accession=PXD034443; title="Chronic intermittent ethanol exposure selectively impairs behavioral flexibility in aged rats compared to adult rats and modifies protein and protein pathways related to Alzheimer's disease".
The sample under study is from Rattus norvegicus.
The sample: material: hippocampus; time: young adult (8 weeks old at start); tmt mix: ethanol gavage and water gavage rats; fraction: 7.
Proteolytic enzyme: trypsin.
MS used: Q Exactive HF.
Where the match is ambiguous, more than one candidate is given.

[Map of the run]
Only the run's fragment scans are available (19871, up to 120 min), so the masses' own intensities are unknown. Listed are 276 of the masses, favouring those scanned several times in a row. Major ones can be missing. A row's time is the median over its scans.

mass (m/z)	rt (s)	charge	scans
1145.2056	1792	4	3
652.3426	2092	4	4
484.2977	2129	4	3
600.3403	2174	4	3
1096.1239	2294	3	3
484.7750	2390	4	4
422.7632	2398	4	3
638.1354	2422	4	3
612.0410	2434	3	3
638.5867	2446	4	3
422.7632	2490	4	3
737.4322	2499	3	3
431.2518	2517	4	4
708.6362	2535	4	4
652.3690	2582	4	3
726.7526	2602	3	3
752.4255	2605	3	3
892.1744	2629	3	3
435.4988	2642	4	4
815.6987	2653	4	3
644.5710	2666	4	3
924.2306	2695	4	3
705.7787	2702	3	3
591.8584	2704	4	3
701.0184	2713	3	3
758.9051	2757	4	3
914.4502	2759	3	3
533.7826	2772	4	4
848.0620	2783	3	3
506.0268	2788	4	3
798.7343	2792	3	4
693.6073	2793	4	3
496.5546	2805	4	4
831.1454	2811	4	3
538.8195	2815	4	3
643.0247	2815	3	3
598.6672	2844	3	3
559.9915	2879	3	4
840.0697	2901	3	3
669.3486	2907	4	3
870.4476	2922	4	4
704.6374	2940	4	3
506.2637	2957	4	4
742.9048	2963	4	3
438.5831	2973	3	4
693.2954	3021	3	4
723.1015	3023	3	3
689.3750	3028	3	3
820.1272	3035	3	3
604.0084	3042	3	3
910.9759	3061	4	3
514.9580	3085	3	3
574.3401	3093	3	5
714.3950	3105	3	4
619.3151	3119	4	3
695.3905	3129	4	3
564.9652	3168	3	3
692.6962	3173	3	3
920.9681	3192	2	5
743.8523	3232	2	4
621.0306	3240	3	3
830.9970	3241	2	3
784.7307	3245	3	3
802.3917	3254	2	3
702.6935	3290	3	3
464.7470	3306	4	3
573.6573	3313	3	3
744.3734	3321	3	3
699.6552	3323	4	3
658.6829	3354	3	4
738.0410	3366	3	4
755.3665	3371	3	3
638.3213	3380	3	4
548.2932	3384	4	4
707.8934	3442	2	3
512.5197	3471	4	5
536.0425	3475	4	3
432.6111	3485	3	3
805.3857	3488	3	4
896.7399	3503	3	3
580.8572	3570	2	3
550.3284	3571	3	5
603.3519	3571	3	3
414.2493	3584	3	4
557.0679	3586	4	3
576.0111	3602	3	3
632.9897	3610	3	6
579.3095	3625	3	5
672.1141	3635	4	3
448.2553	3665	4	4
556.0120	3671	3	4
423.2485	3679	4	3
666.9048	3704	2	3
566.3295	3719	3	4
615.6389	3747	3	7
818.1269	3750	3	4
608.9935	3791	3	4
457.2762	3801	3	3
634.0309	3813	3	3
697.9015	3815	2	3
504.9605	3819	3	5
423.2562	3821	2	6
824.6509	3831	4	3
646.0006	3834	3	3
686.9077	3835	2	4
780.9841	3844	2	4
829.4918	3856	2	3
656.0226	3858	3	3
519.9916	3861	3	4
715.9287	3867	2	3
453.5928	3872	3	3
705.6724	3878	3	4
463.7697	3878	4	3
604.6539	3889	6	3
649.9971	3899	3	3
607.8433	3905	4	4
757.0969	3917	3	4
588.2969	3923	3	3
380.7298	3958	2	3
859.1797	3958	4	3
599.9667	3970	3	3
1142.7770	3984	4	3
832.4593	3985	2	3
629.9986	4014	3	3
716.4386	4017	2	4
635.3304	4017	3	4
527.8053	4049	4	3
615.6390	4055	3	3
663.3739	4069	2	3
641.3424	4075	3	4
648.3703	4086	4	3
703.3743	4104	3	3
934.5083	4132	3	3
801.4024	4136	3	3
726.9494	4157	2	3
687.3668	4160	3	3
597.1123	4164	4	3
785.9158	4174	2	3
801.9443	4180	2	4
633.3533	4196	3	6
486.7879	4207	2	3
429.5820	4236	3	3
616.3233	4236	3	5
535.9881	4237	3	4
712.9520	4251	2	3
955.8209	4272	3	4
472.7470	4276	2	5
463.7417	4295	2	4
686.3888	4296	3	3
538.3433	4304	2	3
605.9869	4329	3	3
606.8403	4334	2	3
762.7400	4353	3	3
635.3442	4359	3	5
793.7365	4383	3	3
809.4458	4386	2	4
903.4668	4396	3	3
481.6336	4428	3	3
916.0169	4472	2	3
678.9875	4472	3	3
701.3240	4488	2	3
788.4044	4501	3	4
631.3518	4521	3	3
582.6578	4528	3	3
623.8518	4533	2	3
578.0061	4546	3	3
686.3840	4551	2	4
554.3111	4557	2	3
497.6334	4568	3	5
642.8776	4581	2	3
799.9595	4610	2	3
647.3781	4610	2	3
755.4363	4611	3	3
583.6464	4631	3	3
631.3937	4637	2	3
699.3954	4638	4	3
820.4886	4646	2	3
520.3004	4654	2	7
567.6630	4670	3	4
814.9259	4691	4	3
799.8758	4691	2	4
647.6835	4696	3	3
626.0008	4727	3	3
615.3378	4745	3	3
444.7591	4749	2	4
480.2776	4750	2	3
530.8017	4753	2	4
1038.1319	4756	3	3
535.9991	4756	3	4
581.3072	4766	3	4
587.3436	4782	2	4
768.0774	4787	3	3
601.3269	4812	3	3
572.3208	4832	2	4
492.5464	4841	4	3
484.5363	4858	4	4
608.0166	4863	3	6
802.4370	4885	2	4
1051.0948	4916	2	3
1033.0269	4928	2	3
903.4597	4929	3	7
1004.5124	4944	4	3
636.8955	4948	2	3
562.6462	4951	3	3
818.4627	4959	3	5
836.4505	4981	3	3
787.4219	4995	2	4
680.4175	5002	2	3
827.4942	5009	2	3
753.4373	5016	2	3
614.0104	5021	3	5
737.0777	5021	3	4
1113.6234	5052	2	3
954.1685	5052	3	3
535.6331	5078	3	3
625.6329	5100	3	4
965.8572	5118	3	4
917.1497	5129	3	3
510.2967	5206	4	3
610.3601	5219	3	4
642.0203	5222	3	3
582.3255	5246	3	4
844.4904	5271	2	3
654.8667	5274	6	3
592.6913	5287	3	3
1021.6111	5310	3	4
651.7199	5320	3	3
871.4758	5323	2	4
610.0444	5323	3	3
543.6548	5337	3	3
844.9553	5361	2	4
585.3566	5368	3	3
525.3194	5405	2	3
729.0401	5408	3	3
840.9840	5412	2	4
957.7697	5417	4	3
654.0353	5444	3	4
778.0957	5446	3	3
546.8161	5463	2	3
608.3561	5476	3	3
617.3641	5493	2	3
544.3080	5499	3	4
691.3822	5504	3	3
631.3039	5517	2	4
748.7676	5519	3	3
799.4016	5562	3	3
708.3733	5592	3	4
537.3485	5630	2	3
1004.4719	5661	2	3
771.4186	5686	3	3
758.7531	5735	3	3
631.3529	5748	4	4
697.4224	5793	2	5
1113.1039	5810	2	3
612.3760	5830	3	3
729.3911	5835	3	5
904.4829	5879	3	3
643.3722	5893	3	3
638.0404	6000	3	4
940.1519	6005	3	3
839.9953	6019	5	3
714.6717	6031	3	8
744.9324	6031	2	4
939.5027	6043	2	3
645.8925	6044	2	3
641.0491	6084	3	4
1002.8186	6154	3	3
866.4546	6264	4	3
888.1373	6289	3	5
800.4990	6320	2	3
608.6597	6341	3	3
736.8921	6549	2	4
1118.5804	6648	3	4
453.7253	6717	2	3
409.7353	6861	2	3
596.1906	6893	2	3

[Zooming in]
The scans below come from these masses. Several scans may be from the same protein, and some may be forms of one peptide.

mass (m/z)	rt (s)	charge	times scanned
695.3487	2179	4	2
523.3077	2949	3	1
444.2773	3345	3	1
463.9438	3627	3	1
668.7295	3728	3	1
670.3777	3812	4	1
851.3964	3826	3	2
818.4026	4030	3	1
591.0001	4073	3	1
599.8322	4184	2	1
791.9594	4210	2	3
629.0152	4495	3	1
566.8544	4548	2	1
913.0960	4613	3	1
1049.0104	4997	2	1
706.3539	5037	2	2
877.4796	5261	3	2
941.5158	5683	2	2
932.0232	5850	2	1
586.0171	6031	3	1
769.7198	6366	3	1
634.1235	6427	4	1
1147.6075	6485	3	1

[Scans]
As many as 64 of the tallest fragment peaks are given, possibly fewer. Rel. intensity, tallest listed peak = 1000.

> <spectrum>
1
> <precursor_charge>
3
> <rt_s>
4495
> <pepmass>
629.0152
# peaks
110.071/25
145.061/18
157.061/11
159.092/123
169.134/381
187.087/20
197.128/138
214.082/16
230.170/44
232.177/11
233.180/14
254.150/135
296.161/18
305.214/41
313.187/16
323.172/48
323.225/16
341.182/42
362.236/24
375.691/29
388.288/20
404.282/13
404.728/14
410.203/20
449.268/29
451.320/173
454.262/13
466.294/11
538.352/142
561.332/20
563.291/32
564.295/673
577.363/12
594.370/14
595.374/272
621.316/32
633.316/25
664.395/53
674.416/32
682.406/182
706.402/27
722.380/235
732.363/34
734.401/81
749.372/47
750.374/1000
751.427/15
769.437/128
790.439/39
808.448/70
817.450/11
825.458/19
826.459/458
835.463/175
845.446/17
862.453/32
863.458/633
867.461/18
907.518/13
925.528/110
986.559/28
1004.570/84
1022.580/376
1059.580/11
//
Proposed peptide: [TMTpro]-GSDWIPVGSSGSK[TMTpro]
Est. probability: 99%
Annotated peaks: 451.32 -> y1; 538.35 -> y2; 595.37 -> y3; 682.41 -> y4; 769.44 -> y5; 826.46 -> y6; 925.53 -> y7; 1022.58 -> y8; 362.24 -> b1; 449.27 -> b2; 564.30 -> b3; 750.37 -> b4; 863.46 -> b5; 1059.58 -> b7; 577.36 -> y3-H2O; 664.40 -> y4-H2O; 751.43 -> y5-H2O; 808.45 -> y6-H2O; 404.73 -> y6-H2O²⁺; 907.52 -> y7-H2O; 454.26 -> y7-H2O²⁺; 1004.57 -> y8-H2O; 732.36 -> b4-H2O; 845.45 -> b5-H2O; 722.38 -> a4; 835.46 -> a5; 145.06 -> int(GS); 169.13 -> int(PV-CO); 197.13 -> int(PV); 254.15 -> int(PVG); 341.18 -> int(PVGS); 159.09 -> Imm-W; 305.21 -> whole tag

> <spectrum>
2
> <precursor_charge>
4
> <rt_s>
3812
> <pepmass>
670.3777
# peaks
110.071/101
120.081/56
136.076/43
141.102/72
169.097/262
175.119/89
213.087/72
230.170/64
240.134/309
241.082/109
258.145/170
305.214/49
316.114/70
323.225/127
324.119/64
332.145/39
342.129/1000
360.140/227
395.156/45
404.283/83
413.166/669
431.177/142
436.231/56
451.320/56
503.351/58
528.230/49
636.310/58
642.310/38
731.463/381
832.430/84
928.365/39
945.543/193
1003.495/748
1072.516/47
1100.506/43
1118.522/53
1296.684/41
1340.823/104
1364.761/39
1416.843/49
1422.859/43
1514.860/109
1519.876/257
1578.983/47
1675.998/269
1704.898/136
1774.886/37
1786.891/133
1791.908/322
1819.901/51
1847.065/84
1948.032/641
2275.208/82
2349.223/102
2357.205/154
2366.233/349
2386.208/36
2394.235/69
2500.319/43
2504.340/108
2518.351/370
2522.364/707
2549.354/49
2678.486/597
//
Proposed peptide: [TMTpro]-VVLDSRPGK[TMTpro]N[Deamidated]GNPVAENFR
Est. probability: 99%
Annotated peaks: 175.12 -> y1; 436.23 -> y3; 636.31 -> y5; 832.43 -> y7; 1003.50 -> y9; 1118.52 -> y10; 1704.90 -> y13; 1948.03 -> y15; 2275.21 -> y18; 404.28 -> b1; 503.35 -> b2; 731.46 -> b4; 1676.00 -> b10; 1847.07 -> b12; 1100.51 -> y10-H2O; 2678.49 -> precursor; 120.08 -> Imm-F; 305.21 -> whole tag

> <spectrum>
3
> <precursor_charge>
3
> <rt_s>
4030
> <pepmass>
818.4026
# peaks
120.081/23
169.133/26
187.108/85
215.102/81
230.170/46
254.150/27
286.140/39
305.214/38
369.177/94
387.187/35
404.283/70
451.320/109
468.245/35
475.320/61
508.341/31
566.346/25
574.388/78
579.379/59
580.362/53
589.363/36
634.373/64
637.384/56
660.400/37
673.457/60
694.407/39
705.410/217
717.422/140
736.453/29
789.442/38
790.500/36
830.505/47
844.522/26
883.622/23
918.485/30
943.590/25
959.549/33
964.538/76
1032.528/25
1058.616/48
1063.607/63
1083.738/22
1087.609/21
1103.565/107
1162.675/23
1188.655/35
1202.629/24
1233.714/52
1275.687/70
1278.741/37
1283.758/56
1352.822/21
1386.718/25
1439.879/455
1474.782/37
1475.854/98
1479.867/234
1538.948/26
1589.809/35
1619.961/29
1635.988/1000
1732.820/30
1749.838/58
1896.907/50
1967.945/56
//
Proposed peptide: DVATVAFC[Carbamidomethyl]DAQSTQEIHEK[TMTpro]
Est. probability: 99%
Annotated peaks: 451.32 -> y1; 580.36 -> y2; 717.42 -> y3; 830.51 -> y4; 959.55 -> y5; 1087.61 -> y6; 1188.66 -> y7; 1275.69 -> y8; 1474.78 -> y10; 1589.81 -> y11; 1749.84 -> y12; 1896.91 -> y13; 1967.95 -> y14; 215.10 -> b2; 286.14 -> b3; 387.19 -> b4; 1386.72 -> y9-NH3; 1732.82 -> y12-NH3; 369.18 -> b4-H2O; 468.25 -> b5-H2O; 187.11 -> a2; 120.08 -> Imm-F; 305.21 -> whole tag

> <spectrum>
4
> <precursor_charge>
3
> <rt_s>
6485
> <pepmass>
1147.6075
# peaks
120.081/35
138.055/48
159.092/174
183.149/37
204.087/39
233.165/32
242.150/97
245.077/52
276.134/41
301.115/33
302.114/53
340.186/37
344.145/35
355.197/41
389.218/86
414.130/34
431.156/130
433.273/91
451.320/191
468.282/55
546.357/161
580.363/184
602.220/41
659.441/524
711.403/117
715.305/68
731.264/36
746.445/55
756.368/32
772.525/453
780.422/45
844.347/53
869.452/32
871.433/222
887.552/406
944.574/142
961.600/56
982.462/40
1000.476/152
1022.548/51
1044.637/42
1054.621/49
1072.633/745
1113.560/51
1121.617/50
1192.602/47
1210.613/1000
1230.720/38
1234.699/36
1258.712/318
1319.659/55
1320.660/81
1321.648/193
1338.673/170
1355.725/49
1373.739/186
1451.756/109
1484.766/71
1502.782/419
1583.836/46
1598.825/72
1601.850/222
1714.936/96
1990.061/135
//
Proposed peptide: [TMTpro]-QLILDGQWDEVLQFIQPLEC[Carbamidomethyl]MEK[TMTpro]
Est. probability: 99%
Annotated peaks: 451.32 -> y1; 580.36 -> y2; 711.40 -> y3; 871.43 -> y4; 1000.48 -> y5; 1113.56 -> y6; 1210.61 -> y7; 1338.67 -> y8; 1451.76 -> y9; 1598.83 -> y10; 433.27 -> b1; 546.36 -> b2; 659.44 -> b3; 772.53 -> b4; 887.55 -> b5; 944.57 -> b6; 1072.63 -> b7; 1258.71 -> b8; 1373.74 -> b9; 1502.78 -> b10; 1601.85 -> b11; 1714.94 -> b12; 1990.06 -> b14; 982.46 -> y5-H2O; 1192.60 -> y7-H2O; 1320.66 -> y8-H2O; 1321.65 -> y8-NH3; 1054.62 -> b7-H2O; 1355.73 -> b9-H2O; 1484.77 -> b10-H2O; 1583.84 -> b11-H2O; 1044.64 -> a7; 1230.72 -> a8; 242.15 -> int(LQ); 245.08 -> int(DE); 276.13 -> int(QF); 301.12 -> int(DGQ); 302.11 -> int(WD); 340.19 -> int(PLE); 344.15 -> int(DEV); 389.22 -> int(LQF); 431.16 -> int(WDE); 120.08 -> Imm-F; 159.09 -> Imm-W

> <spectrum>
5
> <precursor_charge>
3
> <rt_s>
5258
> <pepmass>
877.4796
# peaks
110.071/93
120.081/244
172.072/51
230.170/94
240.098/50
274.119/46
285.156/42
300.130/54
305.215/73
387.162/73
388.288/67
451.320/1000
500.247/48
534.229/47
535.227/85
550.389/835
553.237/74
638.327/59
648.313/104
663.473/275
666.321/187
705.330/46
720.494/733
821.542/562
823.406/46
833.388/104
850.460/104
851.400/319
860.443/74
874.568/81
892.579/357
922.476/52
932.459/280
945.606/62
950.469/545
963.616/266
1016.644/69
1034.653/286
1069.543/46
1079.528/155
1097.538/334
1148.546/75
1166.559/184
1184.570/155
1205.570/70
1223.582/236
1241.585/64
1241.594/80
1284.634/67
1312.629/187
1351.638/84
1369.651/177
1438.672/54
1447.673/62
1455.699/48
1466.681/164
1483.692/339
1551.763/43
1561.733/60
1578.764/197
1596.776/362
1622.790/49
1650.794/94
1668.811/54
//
Proposed peptide: EQASHLGGAVFSGAGNIAAATGLVK[TMTpro]
Est. probability: 99%
Annotated peaks: 451.32 -> y1; 550.39 -> y2; 663.47 -> y3; 720.49 -> y4; 821.54 -> y5; 892.58 -> y6; 963.62 -> y7; 1034.65 -> y8; 553.24 -> b5; 666.32 -> b6; 851.40 -> b9; 950.47 -> b10; 1097.54 -> b11; 1184.57 -> b12; 1241.59 -> b13; 1312.63 -> b14; 1369.65 -> b15; 1483.69 -> b16; 1596.78 -> b17; 874.57 -> y6-H2O; 945.61 -> y7-H2O; 1016.64 -> y8-H2O; 240.10 -> b2-H2O; 535.23 -> b5-H2O; 648.31 -> b6-H2O; 705.33 -> b7-H2O; 833.39 -> b9-H2O; 932.46 -> b10-H2O; 1079.53 -> b11-H2O; 1166.56 -> b12-H2O; 1223.58 -> b13-H2O; 1351.64 -> b15-H2O; 1578.76 -> b17-H2O; 1650.79 -> b18-NH3; 638.33 -> a6; 823.41 -> a9; 922.48 -> a10; 1069.54 -> a11; 1284.63 -> a14; 1455.70 -> a16; 172.07 -> int(GN); 285.16 -> int(GNI); 300.13 -> int(GAGN); 110.07 -> Imm-H; 120.08 -> Imm-F; 305.22 -> whole tag

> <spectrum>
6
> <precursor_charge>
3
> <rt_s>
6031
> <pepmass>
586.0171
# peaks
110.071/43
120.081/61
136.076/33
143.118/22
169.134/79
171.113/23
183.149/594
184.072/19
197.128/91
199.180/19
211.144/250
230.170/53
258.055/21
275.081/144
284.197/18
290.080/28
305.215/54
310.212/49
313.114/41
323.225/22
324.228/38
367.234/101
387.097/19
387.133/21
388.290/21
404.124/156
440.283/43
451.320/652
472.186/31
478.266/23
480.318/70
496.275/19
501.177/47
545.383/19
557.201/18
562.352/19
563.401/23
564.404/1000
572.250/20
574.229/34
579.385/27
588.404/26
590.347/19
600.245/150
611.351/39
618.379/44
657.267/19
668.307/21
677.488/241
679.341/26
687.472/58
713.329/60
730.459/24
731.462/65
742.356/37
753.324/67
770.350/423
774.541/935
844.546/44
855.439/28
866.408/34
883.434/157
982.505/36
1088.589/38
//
Proposed peptide: NC[Carbamidomethyl]EPVIGLVPILK[TMTpro]
Est. probability: 99%
Annotated peaks: 451.32 -> y1; 564.40 -> y2; 677.49 -> y3; 774.54 -> y4; 275.08 -> b2; 404.12 -> b3; 501.18 -> b4; 600.25 -> b5; 713.33 -> b6; 770.35 -> b7; 883.43 -> b8; 982.51 -> b9; 258.06 -> b2-NH3; 387.10 -> b3-NH3; 753.32 -> b7-NH3; 866.41 -> b8-NH3; 572.25 -> a5; 742.36 -> a7; 855.44 -> a8; 143.12 -> int(IG-CO); 169.13 -> int(PV-CO); 171.11 -> int(IG); 183.15 -> int(PI-CO); 197.13 -> int(PV); 211.14 -> int(PI); 284.20 -> int(IGL); 290.08 -> int(C[Carbamidomethyl]E); 310.21 -> int(PVI); 324.23 -> int(PIL); 367.23 -> int(PVIG); 387.13 -> int(C[Carbamidomethyl]EP); 480.32 -> int(PVIGL); 579.39 -> int(PVIGLV); 305.22 -> whole tag

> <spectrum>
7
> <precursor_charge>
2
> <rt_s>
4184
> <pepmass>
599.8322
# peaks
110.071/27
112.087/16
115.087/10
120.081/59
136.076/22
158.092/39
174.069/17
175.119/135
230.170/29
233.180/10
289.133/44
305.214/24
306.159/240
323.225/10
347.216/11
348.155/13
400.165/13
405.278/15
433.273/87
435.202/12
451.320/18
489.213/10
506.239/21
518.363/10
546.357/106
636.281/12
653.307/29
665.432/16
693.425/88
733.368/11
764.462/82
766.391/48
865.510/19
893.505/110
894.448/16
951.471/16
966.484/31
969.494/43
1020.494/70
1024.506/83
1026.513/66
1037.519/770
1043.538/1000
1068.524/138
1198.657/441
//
Proposed peptide: [TMTpro]-QLFAEMR
Est. probability: 99%
Annotated peaks: 175.12 -> y1; 306.16 -> y2; 435.20 -> y3; 506.24 -> y4; 653.31 -> y5; 766.39 -> y6; 433.27 -> b1; 546.36 -> b2; 693.43 -> b3; 764.46 -> b4; 893.51 -> b5; 158.09 -> y1-NH3; 289.13 -> y2-NH3; 489.21 -> y4-NH3; 636.28 -> y5-NH3; 405.28 -> a1; 518.36 -> a2; 665.43 -> a3; 865.51 -> a5; 1198.66 -> precursor; 348.16 -> int(FAE); 112.09 -> Imm-R-NH3; 120.08 -> Imm-F; 305.21 -> whole tag

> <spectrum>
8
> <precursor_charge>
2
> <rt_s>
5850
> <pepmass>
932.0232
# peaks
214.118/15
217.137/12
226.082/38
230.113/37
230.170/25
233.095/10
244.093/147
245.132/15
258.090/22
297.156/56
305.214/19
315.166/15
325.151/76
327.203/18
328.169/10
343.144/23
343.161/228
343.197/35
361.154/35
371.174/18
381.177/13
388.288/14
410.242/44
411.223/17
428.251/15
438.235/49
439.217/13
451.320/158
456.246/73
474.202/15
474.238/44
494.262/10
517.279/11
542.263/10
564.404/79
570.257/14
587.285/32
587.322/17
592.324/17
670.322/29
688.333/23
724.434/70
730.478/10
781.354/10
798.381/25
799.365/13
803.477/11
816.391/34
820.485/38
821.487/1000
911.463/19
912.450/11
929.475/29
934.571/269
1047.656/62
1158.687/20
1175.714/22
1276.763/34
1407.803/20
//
Proposed peptide: ENVIMTQILPC[Carbamidomethyl]IK[TMTpro]
Est. probability: 99%
Annotated peaks: 451.32 -> y1; 564.40 -> y2; 724.43 -> y3; 821.49 -> y4; 934.57 -> y5; 1047.66 -> y6; 1175.71 -> y7; 1276.76 -> y8; 1407.80 -> y9; 244.09 -> b2; 343.16 -> b3; 456.25 -> b4; 587.29 -> b5; 688.33 -> b6; 816.39 -> b7; 929.48 -> b8; 803.48 -> y4-H2O; 1158.69 -> y7-NH3; 226.08 -> b2-H2O; 325.15 -> b3-H2O; 438.24 -> b4-H2O; 439.22 -> b4-NH3; 570.26 -> b5-NH3; 670.32 -> b6-H2O; 798.38 -> b7-H2O; 799.37 -> b7-NH3; 911.46 -> b8-H2O; 912.45 -> b8-NH3; 315.17 -> a3; 428.25 -> a4; 214.12 -> int(NV); 217.14 -> int(IM-CO); 230.11 -> int(TQ); 233.10 -> int(MT); 245.13 -> int(IM); 258.09 -> int(PC[Carbamidomethyl]); 327.20 -> int(NVI); 343.14 -> int(MTQ-H2O); 343.20 -> int(TQI); 361.15 -> int(MTQ); 371.17 -> int(LPC[Carbamidomethyl]); 474.24 -> int(IMTQ); 305.21 -> whole tag

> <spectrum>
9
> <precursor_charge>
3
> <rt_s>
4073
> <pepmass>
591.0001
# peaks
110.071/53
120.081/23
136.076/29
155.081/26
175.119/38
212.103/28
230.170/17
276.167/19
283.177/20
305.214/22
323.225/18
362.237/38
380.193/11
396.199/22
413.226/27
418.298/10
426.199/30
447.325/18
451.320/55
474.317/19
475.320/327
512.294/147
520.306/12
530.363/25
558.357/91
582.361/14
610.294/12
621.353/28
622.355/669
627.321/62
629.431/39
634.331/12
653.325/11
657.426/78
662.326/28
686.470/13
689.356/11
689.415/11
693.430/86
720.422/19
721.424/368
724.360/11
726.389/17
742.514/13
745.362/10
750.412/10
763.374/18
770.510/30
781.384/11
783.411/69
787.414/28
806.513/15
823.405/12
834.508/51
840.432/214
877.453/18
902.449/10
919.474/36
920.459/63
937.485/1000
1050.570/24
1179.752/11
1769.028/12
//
Proposed peptide: [TMTpro]-GLM[Oxidation]VLPGGVDVHTR
Est. probability: 99%
Annotated peaks: 175.12 -> y1; 276.17 -> y2; 413.23 -> y3; 512.29 -> y4; 627.32 -> y5; 726.39 -> y6; 783.41 -> y7; 840.43 -> y8; 937.49 -> y9; 1050.57 -> y10; 362.24 -> b1; 475.32 -> b2; 622.36 -> b3; 721.42 -> b4; 834.51 -> b5; 396.20 -> y3-NH3; 610.29 -> y5-NH3; 823.41 -> y8-NH3; 919.47 -> y9-H2O; 920.46 -> y9-NH3; 558.36 -> b3-CH4SO; 657.43 -> b4-CH4SO; 770.51 -> b5-CH4SO; 447.33 -> a2; 693.43 -> a4; 806.51 -> a5; 155.08 -> int(PG); 212.10 -> int(PGG); 426.20 -> int(PGGVD); 110.07 -> Imm-H; 305.21 -> whole tag

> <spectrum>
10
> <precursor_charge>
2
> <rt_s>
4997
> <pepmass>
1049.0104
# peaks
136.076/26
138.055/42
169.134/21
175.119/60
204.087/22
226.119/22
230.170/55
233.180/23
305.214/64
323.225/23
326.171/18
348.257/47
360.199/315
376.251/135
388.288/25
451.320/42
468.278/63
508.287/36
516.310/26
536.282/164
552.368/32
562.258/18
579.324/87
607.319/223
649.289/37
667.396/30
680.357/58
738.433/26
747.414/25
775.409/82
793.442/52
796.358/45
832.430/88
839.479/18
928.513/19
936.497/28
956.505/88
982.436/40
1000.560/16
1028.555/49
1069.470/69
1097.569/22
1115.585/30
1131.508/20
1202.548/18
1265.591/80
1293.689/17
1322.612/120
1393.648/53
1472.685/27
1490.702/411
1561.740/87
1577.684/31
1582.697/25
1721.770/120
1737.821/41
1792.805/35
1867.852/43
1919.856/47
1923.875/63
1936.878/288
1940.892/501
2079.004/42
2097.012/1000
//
Proposed peptide: [TMTpro]-AC[Carbamidomethyl]APAGPVSWFSSDGQR
Est. probability: 99%
Annotated peaks: 175.12 -> y1; 360.20 -> y3; 562.26 -> y5; 649.29 -> y6; 796.36 -> y7; 982.44 -> y8; 1069.47 -> y9; 1265.59 -> y11; 1322.61 -> y12; 1393.65 -> y13; 1490.70 -> y14; 1561.74 -> y15; 1721.77 -> y16; 376.25 -> b1; 536.28 -> b2; 607.32 -> b3; 775.41 -> b5; 832.43 -> b6; 1028.56 -> b8; 1115.59 -> b9; 1737.82 -> b14; 1472.69 -> y14-H2O; 1097.57 -> b9-H2O; 348.26 -> a1; 508.29 -> a2; 579.32 -> a3; 747.41 -> a5; 1000.56 -> a8; 2097.01 -> precursor; 226.12 -> int(PAG); 305.21 -> whole tag

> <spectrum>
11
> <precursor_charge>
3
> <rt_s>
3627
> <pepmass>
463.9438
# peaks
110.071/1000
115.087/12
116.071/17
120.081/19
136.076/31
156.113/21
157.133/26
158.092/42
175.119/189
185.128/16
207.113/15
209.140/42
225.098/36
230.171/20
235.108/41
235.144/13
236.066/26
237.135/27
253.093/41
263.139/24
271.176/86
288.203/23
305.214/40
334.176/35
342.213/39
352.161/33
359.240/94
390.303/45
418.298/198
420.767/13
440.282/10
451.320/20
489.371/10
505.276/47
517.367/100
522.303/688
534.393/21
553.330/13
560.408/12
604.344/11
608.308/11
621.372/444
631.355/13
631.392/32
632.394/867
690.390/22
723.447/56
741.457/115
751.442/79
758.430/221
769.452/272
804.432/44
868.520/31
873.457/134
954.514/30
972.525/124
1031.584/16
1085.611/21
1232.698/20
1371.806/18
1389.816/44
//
Proposed peptide: [TMTpro]-LVDHVYAIR
Est. probability: 99%
Annotated peaks: 175.12 -> y1; 288.20 -> y2; 359.24 -> y3; 522.30 -> y4; 621.37 -> y5; 758.43 -> y6; 873.46 -> y7; 972.53 -> y8; 418.30 -> b1; 517.37 -> b2; 632.39 -> b3; 769.45 -> b4; 868.52 -> b5; 1031.58 -> b6; 158.09 -> y1-NH3; 271.18 -> y2-NH3; 342.21 -> y3-NH3; 505.28 -> y4-NH3; 604.34 -> y5-NH3; 954.51 -> y8-H2O; 751.44 -> b4-H2O; 390.30 -> a1; 489.37 -> a2; 741.46 -> a4; 1389.82 -> precursor; 157.13 -> int(AI-CO); 185.13 -> int(AI); 207.11 -> int(YA-CO); 209.14 -> int(HV-CO); 225.10 -> int(DH-CO); 235.11 -> int(YA); 235.14 -> int(VY-CO); 237.14 -> int(HV); 253.09 -> int(DH); 263.14 -> int(VY); 334.18 -> int(VYA); 352.16 -> int(VDH); 110.07 -> Imm-H; 136.08 -> Imm-Y; 305.21 -> whole tag

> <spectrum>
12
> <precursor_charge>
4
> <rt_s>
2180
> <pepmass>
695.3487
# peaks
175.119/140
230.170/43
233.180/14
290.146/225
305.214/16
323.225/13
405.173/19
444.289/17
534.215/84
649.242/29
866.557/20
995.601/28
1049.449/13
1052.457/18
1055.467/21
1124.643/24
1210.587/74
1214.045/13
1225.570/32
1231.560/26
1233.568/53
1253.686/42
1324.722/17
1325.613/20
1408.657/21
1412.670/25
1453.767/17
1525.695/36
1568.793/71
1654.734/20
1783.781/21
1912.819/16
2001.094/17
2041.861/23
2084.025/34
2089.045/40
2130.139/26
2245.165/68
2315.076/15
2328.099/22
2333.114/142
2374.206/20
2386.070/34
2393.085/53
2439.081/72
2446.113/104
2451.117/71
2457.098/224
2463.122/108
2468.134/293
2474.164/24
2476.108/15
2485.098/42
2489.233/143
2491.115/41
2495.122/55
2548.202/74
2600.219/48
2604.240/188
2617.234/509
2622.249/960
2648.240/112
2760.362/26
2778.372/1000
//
Proposed peptide: [TMTpro]-K[TMTpro]EEEEAEDK[TMTpro]EDEDDR
Est. probability: 99%
Annotated peaks: 175.12 -> y1; 290.15 -> y2; 405.17 -> y3; 534.22 -> y4; 649.24 -> y5; 1210.59 -> y7; 1325.61 -> y8; 1525.70 -> y10; 1654.73 -> y11; 1783.78 -> y12; 1912.82 -> y13; 2041.86 -> y14; 866.56 -> b2; 995.60 -> b3; 1124.64 -> b4; 1253.69 -> b5; 1324.72 -> b6; 1453.77 -> b7; 1568.79 -> b8; 2001.09 -> b9; 2130.14 -> b10; 2245.17 -> b11; 2374.21 -> b12; 2489.23 -> b13; 2604.24 -> b14; 2778.37 -> precursor; 305.21 -> whole tag

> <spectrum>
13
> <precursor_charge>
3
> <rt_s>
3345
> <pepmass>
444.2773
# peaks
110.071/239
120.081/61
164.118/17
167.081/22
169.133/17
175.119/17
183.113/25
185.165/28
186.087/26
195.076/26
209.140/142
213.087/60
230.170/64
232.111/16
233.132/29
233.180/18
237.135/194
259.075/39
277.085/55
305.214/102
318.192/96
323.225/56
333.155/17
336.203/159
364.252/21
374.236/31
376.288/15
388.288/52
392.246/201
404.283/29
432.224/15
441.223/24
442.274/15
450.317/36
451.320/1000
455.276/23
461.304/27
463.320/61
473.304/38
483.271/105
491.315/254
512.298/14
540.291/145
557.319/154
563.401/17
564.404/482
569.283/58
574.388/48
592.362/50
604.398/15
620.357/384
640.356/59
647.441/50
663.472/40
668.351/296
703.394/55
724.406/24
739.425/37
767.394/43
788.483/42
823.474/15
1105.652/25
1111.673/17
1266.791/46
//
Proposed peptide: HVVFGQVIK[TMTpro]
Est. probability: 99%
Annotated peaks: 451.32 -> y1; 564.40 -> y2; 663.47 -> y3; 237.14 -> b2; 336.20 -> b3; 483.27 -> b4; 540.29 -> b5; 668.35 -> b6; 318.19 -> b3-H2O; 233.13 -> b4-H2O²⁺; 209.14 -> a2; 455.28 -> a4; 512.30 -> a5; 640.36 -> a6; 186.09 -> int(GQ); 333.16 -> int(FGQ); 432.22 -> int(VFGQ); 110.07 -> Imm-H; 120.08 -> Imm-F; 305.21 -> whole tag

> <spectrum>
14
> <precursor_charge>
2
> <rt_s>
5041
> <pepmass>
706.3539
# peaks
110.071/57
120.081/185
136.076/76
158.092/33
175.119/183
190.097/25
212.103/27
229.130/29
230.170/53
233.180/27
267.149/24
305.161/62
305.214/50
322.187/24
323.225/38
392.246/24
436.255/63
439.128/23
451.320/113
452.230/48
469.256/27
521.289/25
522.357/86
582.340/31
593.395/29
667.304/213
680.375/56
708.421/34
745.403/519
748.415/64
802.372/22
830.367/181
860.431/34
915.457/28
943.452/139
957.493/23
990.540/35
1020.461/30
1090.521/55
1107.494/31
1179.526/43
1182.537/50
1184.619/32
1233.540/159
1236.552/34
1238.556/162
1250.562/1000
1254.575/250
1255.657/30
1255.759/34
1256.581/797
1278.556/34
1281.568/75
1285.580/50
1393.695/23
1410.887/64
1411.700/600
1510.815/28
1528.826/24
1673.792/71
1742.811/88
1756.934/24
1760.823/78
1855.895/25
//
Proposed peptide: [TMTpro]-SC[Carbamidomethyl]DYLFFR
Est. probability: 99%
Annotated peaks: 175.12 -> y1; 322.19 -> y2; 469.26 -> y3; 582.34 -> y4; 745.40 -> y5; 860.43 -> y6; 1020.46 -> y7; 392.25 -> b1; 667.30 -> b3; 830.37 -> b4; 943.45 -> b5; 1090.52 -> b6; 158.09 -> y1-NH3; 305.16 -> y2-NH3; 452.23 -> y3-NH3; 802.37 -> a4; 915.46 -> a5; 1411.70 -> precursor; 439.13 -> int(C[Carbamidomethyl]DY); 120.08 -> Imm-F; 136.08 -> Imm-Y; 305.21 -> whole tag
Probable second peptide in the scan: [TMTpro]-MPFPVNHGASSEDSLLQDAAK[TMTpro]/4 at m/z 706.37, with 451.32 -> y1; 522.36 -> y2; 593.40 -> y3; 680.38 -> b3; 708.42 -> y4; 990.54 -> b6; 1184.62 -> b8; 1255.66 -> b9; 1673.79 -> b13; 1760.82 -> b14

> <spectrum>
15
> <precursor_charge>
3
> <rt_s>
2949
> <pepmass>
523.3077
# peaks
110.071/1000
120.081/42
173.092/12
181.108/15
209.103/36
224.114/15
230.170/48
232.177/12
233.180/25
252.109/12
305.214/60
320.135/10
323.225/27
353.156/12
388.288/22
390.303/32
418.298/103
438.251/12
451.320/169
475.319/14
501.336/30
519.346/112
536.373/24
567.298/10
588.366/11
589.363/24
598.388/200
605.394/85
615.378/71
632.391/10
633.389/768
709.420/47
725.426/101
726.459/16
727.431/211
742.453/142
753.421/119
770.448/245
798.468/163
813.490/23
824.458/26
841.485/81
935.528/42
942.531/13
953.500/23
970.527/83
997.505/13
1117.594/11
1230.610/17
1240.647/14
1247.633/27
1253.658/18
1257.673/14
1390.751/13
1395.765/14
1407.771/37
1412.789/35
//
Proposed peptide: [TMTpro]-LTNHAEFK[TMTpro]
Est. probability: 99%
Annotated peaks: 451.32 -> y1; 598.39 -> y2; 727.43 -> y3; 798.47 -> y4; 935.53 -> y5; 418.30 -> b1; 519.35 -> b2; 633.39 -> b3; 770.45 -> b4; 841.49 -> b5; 970.53 -> b6; 1117.59 -> b7; 709.42 -> y3-H2O; 567.30 -> y7-NH3²⁺; 501.34 -> b2-H2O; 615.38 -> b3-H2O; 753.42 -> b4-NH3; 824.46 -> b5-NH3; 953.50 -> b6-NH3; 390.30 -> a1; 605.39 -> a3; 742.45 -> a4; 813.49 -> a5; 942.53 -> a6; 181.11 -> int(HA-CO); 209.10 -> int(HA); 224.11 -> int(NH-CO); 252.11 -> int(NH); 353.16 -> int(TNH); 110.07 -> Imm-H; 120.08 -> Imm-F; 305.21 -> whole tag

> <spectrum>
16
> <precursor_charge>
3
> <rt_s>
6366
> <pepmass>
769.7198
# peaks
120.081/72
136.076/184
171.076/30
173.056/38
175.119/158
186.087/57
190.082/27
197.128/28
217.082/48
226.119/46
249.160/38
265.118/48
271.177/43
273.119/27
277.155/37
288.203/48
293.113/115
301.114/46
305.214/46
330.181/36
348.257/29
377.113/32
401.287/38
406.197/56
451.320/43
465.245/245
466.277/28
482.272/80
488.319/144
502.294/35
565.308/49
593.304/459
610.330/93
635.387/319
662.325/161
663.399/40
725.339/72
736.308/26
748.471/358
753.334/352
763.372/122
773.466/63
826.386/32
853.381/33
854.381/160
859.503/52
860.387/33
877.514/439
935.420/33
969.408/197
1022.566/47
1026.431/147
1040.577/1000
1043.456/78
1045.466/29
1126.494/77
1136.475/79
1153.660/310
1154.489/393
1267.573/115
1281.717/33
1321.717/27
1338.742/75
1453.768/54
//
Proposed peptide: [TMTpro]-C[Carbamidomethyl]QC[Carbamidomethyl]TDGQIYEIFSLIR
Est. probability: 99%
Annotated peaks: 175.12 -> y1; 288.20 -> y2; 401.29 -> y3; 488.32 -> y4; 635.39 -> y5; 748.47 -> y6; 877.51 -> y7; 1040.58 -> y8; 1153.66 -> y9; 1281.72 -> y10; 1338.74 -> y11; 1453.77 -> y12; 465.25 -> b1; 593.30 -> b2; 753.33 -> b3; 854.38 -> b4; 969.41 -> b5; 1026.43 -> b6; 1154.49 -> b7; 1267.57 -> b8; 271.18 -> y2-NH3; 859.50 -> y7-H2O; 1022.57 -> y8-H2O; 1321.72 -> y11-NH3; 736.31 -> b3-NH3; 1136.48 -> b7-H2O; 565.31 -> a2; 725.34 -> a3; 826.39 -> a4; 1126.49 -> a7; 173.06 -> int(DG); 186.09 -> int(GQ); 217.08 -> int(TD); 249.16 -> int(IY-CO); 265.12 -> int(YE-CO); 277.16 -> int(IY); 293.11 -> int(YE); 301.11 -> int(DGQ); 377.11 -> int(C[Carbamidomethyl]TD); 406.20 -> int(IYE); 120.08 -> Imm-F; 136.08 -> Imm-Y; 305.21 -> whole tag

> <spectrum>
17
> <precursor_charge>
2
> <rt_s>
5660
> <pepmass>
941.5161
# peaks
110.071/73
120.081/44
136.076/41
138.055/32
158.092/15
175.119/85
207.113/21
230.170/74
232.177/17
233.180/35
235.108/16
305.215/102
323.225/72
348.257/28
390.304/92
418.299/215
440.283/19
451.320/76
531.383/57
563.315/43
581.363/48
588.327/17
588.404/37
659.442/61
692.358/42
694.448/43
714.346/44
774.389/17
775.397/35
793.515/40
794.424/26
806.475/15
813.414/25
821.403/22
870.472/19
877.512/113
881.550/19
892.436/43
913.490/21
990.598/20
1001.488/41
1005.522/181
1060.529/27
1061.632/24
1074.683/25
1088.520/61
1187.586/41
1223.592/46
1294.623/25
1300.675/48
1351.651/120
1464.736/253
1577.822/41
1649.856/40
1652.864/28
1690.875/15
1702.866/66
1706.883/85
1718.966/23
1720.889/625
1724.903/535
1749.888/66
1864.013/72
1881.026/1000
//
Proposed peptide: [TMTpro]-ILGAW[Dioxidation]LAEETSSLR
Est. probability: 90%
Annotated peaks: 175.12 -> y1; 563.32 -> y5; 692.36 -> y6; 821.40 -> y7; 892.44 -> y8; 1005.52 -> y9; 1223.59 -> y10; 1294.62 -> y11; 1351.65 -> y12; 1464.74 -> y13; 418.30 -> b1; 531.38 -> b2; 588.40 -> b3; 659.44 -> b4; 877.51 -> b5; 990.60 -> b6; 1061.63 -> b7; 158.09 -> y1-NH3; 390.30 -> a1; 305.22 -> whole tag

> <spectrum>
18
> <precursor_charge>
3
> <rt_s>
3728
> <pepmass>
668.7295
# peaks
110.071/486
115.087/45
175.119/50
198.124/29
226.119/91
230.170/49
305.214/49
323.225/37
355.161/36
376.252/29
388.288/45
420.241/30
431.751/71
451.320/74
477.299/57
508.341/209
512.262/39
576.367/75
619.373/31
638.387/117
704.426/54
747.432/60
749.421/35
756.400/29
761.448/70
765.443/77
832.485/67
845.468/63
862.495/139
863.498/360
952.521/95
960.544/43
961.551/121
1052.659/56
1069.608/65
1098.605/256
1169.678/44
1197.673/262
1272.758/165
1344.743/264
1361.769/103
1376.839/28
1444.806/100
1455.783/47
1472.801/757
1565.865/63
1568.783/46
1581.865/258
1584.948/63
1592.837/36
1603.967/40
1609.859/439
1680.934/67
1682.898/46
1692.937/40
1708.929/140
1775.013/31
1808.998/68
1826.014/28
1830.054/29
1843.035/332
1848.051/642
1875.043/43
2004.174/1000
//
Proposed peptide: [TMTpro]-DLSK[TMTpro]PVGALNPER
Est. probability: 90%
Annotated peaks: 175.12 -> y1; 756.40 -> y7; 952.52 -> y9; 1584.95 -> y12; 420.24 -> b1; 1052.66 -> b4; 1376.84 -> b8; 1603.97 -> b10; 1830.05 -> b12; 2004.17 -> precursor; 305.21 -> whole tag

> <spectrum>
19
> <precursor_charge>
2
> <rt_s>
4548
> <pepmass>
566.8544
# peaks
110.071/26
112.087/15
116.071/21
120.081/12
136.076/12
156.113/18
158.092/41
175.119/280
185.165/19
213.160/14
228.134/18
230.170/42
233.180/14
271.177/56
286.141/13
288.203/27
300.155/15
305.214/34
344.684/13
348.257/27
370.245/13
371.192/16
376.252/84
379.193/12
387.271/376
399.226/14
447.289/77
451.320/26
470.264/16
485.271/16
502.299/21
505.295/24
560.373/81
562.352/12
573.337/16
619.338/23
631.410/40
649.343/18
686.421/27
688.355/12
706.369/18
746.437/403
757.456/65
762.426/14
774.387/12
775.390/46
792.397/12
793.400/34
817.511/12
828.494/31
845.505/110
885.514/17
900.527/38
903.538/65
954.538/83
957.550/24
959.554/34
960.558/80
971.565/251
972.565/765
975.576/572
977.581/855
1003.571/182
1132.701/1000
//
Proposed peptide: [TMTpro]-AALADVLR
Est. probability: 99%
Annotated peaks: 175.12 -> y1; 288.20 -> y2; 387.27 -> y3; 502.30 -> y4; 573.34 -> y5; 686.42 -> y6; 757.46 -> y7; 376.25 -> b1; 447.29 -> b2; 560.37 -> b3; 631.41 -> b4; 746.44 -> b5; 845.51 -> b6; 158.09 -> y1-NH3; 271.18 -> y2-NH3; 370.25 -> y3-NH3; 485.27 -> y4-NH3; 348.26 -> a1; 817.51 -> a6; 1132.70 -> precursor; 286.14 -> int(ADV); 300.16 -> int(LAD); 371.19 -> int(ALAD); 399.23 -> int(LADV); 112.09 -> Imm-R-NH3; 305.21 -> whole tag

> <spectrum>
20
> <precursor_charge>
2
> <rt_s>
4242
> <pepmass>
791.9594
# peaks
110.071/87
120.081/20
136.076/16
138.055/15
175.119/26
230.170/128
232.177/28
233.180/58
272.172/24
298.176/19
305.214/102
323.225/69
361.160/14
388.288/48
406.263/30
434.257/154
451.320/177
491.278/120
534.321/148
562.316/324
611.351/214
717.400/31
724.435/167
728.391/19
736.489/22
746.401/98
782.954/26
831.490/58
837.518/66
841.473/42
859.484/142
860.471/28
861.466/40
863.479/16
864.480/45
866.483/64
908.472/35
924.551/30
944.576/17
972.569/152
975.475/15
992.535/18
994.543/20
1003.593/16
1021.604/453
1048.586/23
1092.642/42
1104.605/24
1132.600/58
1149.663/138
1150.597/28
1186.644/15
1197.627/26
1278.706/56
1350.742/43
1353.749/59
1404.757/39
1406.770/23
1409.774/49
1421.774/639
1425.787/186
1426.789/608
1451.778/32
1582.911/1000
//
Proposed peptide: [TMTpro]-EGAPSLLC[Carbamidomethyl]K[TMTpro]
Est. probability: 99%
Annotated peaks: 451.32 -> y1; 611.35 -> y2; 724.44 -> y3; 837.52 -> y4; 924.55 -> y5; 1021.60 -> y6; 1092.64 -> y7; 1149.66 -> y8; 434.26 -> b1; 491.28 -> b2; 562.32 -> b3; 746.40 -> b5; 859.48 -> b6; 972.57 -> b7; 1132.60 -> b8; 1003.59 -> y6-H2O; 728.39 -> b5-H2O; 841.47 -> b6-H2O; 406.26 -> a1; 534.32 -> a3; 831.49 -> a6; 944.58 -> a7; 1104.61 -> a8; 782.95 -> precursor-H2O²⁺; 1582.91 -> precursor; 298.18 -> int(PSL); 305.21 -> whole tag

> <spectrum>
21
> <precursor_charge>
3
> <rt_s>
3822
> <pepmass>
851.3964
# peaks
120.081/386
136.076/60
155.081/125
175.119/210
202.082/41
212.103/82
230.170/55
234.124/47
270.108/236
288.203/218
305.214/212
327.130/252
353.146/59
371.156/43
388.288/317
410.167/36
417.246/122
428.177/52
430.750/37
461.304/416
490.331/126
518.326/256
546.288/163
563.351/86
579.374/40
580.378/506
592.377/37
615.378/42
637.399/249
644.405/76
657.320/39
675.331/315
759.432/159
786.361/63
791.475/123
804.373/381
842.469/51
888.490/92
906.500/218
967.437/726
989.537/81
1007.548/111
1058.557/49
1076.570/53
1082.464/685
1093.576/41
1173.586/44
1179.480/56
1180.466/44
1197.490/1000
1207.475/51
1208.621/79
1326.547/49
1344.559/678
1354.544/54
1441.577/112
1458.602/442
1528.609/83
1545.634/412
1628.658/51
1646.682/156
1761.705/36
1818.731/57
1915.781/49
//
Proposed peptide: FK[TMTpro]GPGDTSNFDDYEEEEIR
Est. probability: 99%
Annotated peaks: 175.12 -> y1; 288.20 -> y2; 417.25 -> y3; 546.29 -> y4; 675.33 -> y5; 804.37 -> y6; 967.44 -> y7; 1082.46 -> y8; 1197.49 -> y9; 1344.56 -> y10; 1458.60 -> y11; 1545.63 -> y12; 1646.68 -> y13; 1761.71 -> y14; 1818.73 -> y15; 1915.78 -> y16; 580.38 -> b2; 637.40 -> b3; 791.48 -> b5; 906.50 -> b6; 1007.55 -> b7; 1208.62 -> b9; 657.32 -> y5-H2O; 786.36 -> y6-H2O; 1179.48 -> y9-H2O; 1180.47 -> y9-NH3; 1326.55 -> y10-H2O; 1441.58 -> y11-NH3; 1528.61 -> y12-NH3; 1628.66 -> y13-H2O; 563.35 -> b2-NH3; 888.49 -> b6-H2O; 989.54 -> b7-H2O; 1076.57 -> b8-H2O; 155.08 -> int(GP); 202.08 -> int(SN); 212.10 -> int(GPG); 270.11 -> int(PGD); 327.13 -> int(GPGD); 371.16 -> int(PGDT); 490.33 -> int(K[TMTpro]G); 644.41 -> int(K[TMTpro]GPG); 120.08 -> Imm-F; 136.08 -> Imm-Y; 305.21 -> whole tag

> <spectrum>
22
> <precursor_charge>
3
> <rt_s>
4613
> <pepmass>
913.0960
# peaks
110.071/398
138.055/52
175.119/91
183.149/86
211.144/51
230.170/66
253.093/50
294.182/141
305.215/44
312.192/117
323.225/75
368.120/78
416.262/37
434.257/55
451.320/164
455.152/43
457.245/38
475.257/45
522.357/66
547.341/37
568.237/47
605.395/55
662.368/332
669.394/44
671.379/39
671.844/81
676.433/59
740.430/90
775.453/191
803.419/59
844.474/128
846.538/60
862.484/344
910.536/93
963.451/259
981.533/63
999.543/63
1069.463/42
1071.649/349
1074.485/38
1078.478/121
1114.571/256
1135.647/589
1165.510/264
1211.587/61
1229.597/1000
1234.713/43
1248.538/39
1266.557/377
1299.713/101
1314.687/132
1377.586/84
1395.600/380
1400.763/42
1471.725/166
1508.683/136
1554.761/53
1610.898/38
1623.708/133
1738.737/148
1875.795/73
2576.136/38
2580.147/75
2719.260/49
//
Proposed peptide: [TMTpro]-ELDLSHDDIETSDC[Carbamidomethyl]C[Carbamidomethyl]NLQLR
Est. probability: 99%
Annotated peaks: 175.12 -> y1; 416.26 -> y3; 803.42 -> y6; 963.45 -> y7; 1078.48 -> y8; 1165.51 -> y9; 1266.56 -> y10; 1395.60 -> y11; 1508.68 -> y12; 1623.71 -> y13; 1738.74 -> y14; 1875.80 -> y15; 434.26 -> b1; 547.34 -> b2; 662.37 -> b3; 775.45 -> b4; 862.48 -> b5; 999.54 -> b6; 1114.57 -> b7; 1229.60 -> b8; 671.84 -> b9²⁺; 1471.73 -> b10; 1248.54 -> y10-H2O; 1377.59 -> y11-H2O; 844.47 -> b5-H2O; 981.53 -> b6-H2O; 1211.59 -> b8-H2O; 1554.76 -> b11-H2O; 253.09 -> int(HD); 368.12 -> int(HDD); 455.15 -> int(SHDD); 110.07 -> Imm-H; 305.22 -> whole tag

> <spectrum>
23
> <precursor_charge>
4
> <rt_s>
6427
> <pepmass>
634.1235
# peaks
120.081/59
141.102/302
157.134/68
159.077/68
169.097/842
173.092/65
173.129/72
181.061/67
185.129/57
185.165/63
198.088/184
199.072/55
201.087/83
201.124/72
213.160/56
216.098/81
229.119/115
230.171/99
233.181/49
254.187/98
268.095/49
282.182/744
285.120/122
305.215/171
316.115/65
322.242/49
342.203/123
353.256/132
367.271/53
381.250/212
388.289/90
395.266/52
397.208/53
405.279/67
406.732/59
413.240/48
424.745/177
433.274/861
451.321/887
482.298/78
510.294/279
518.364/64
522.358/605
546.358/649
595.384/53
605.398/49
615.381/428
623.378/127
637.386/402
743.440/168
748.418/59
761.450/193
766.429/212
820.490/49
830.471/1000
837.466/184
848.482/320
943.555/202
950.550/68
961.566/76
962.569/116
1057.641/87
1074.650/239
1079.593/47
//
Proposed peptide: [TMTpro]-QLSQSLLPAIVELAEDAK[TMTpro]
Est. probability: 99%
Annotated peaks: 451.32 -> y1; 522.36 -> y2; 637.39 -> y3; 766.43 -> y4; 837.47 -> y5; 950.55 -> y6; 1079.59 -> y7; 433.27 -> b1; 546.36 -> b2; 761.45 -> b4; 848.48 -> b5; 961.57 -> b6; 1074.65 -> b7; 748.42 -> y4-H2O; 615.38 -> b3-H2O; 743.44 -> b4-H2O; 830.47 -> b5-H2O; 943.56 -> b6-H2O; 405.28 -> a1; 518.36 -> a2; 605.40 -> a3; 820.49 -> a5; 141.10 -> int(PA-CO); 157.13 -> int(AI-CO); 169.10 -> int(PA); 173.09 -> int(AE-CO); 173.13 -> int(LS-CO); 185.13 -> int(AI); 185.17 -> int(IV-CO); 198.09 -> int(SQ-H2O); 201.09 -> int(AE); 201.12 -> int(LS); 213.16 -> int(IV); 216.10 -> int(SQ); 229.12 -> int(VE); 282.18 -> int(LPA); 316.12 -> int(AED); 342.20 -> int(IVE); 381.25 -> int(PAIV); 395.27 -> int(LLPA); 413.24 -> int(AIVE); 510.29 -> int(PAIVE); 623.38 -> int(PAIVEL); 305.22 -> whole tag

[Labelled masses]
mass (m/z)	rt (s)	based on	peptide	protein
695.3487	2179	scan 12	[TMTpro]-K[TMTpro]EEEEAEDK[TMTpro]EDEDDR	Calr
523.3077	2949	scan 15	[TMTpro]-LTNHAEFK[TMTpro]	Wdr47
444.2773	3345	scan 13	HVVFGQVIK[TMTpro]	Ppid
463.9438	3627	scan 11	[TMTpro]-LVDHVYAIR	Ppp2r1a
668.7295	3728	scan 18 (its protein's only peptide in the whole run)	[TMTpro]-DLSK[TMTpro]PVGALNPER	Nsmaf (rests on one peptide)
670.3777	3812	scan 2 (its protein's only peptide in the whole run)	[TMTpro]-VVLDSRPGK[TMTpro]N[Deamidated]GNPVAENFR	Ptgr2 (rests on one peptide)
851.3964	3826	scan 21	FK[TMTpro]GPGDTSNFDDYEEEEIR	Prkaca
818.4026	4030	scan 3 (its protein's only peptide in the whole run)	DVATVAFC[Carbamidomethyl]DAQSTQEIHEK[TMTpro]	Ctbp1 (rests on one peptide)
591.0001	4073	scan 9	[TMTpro]-GLM[Oxidation]VLPGGVDVHTR	Dpysl4
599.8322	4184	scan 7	[TMTpro]-QLFAEMR	Dtna
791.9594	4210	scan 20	[TMTpro]-EGAPSLLC[Carbamidomethyl]K[TMTpro]	Ncdn
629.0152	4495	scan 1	[TMTpro]-GSDWIPVGSSGSK[TMTpro]	Ncdn
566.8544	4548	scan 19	[TMTpro]-AALADVLR	Eml4
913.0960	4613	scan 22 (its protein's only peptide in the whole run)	[TMTpro]-ELDLSHDDIETSDC[Carbamidomethyl]C[Carbamidomethyl]NLQLR	Cd180 (rests on one peptide)
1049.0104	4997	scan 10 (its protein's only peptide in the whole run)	[TMTpro]-AC[Carbamidomethyl]APAGPVSWFSSDGQR	Rundc3a (rests on one peptide)
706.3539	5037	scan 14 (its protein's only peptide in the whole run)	[TMTpro]-SC[Carbamidomethyl]DYLFFR	Cfap418 (rests on one peptide)
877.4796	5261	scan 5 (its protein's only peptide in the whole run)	EQASHLGGAVFSGAGNIAAATGLVK[TMTpro]	Sncb (rests on one peptide)
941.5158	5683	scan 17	[TMTpro]-ILGAW[Dioxidation]LAEETSSLR	Ncdn
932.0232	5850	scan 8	ENVIMTQILPC[Carbamidomethyl]IK[TMTpro]	Ppp2r1a
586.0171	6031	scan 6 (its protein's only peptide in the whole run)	NC[Carbamidomethyl]EPVIGLVPILK[TMTpro]	Mrps7 (rests on one peptide)
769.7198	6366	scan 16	[TMTpro]-C[Carbamidomethyl]QC[Carbamidomethyl]TDGQIYEIFSLIR	Dpysl4
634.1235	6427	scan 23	[TMTpro]-QLSQSLLPAIVELAEDAK[TMTpro]	Ppp2r1a
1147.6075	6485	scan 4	[TMTpro]-QLILDGQWDEVLQFIQPLEC[Carbamidomethyl]MEK[TMTpro]	Wdr47

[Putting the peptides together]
- Scans 1, 17 and 20: 3 peptides of Neurochondrin (Ncdn, O35095). These scans cover residues 293-305, 398-411 and 484-492 of its 729 residues.
- Scans 4 and 15: 2 peptides of WD repeat domain 47 (Wdr47, G3V9M3). These scans cover residues 54-76 and 153-160 of its 928 residues.
- Scans 8, 11 and 23: 3 peptides of Protein phosphatase 2 scaffold subunit A alpha (Ppp2r1a, A0ABK0M661). These scans cover residues 319-331, 399-416 and 451-459 of its 593 residues.
- Scans 9 and 16: 2 peptides of Dihydropyrimidinase-related protein 4 (Dpysl4, Q62951). These scans cover residues 54-67 and 166-181 of its 564 residues.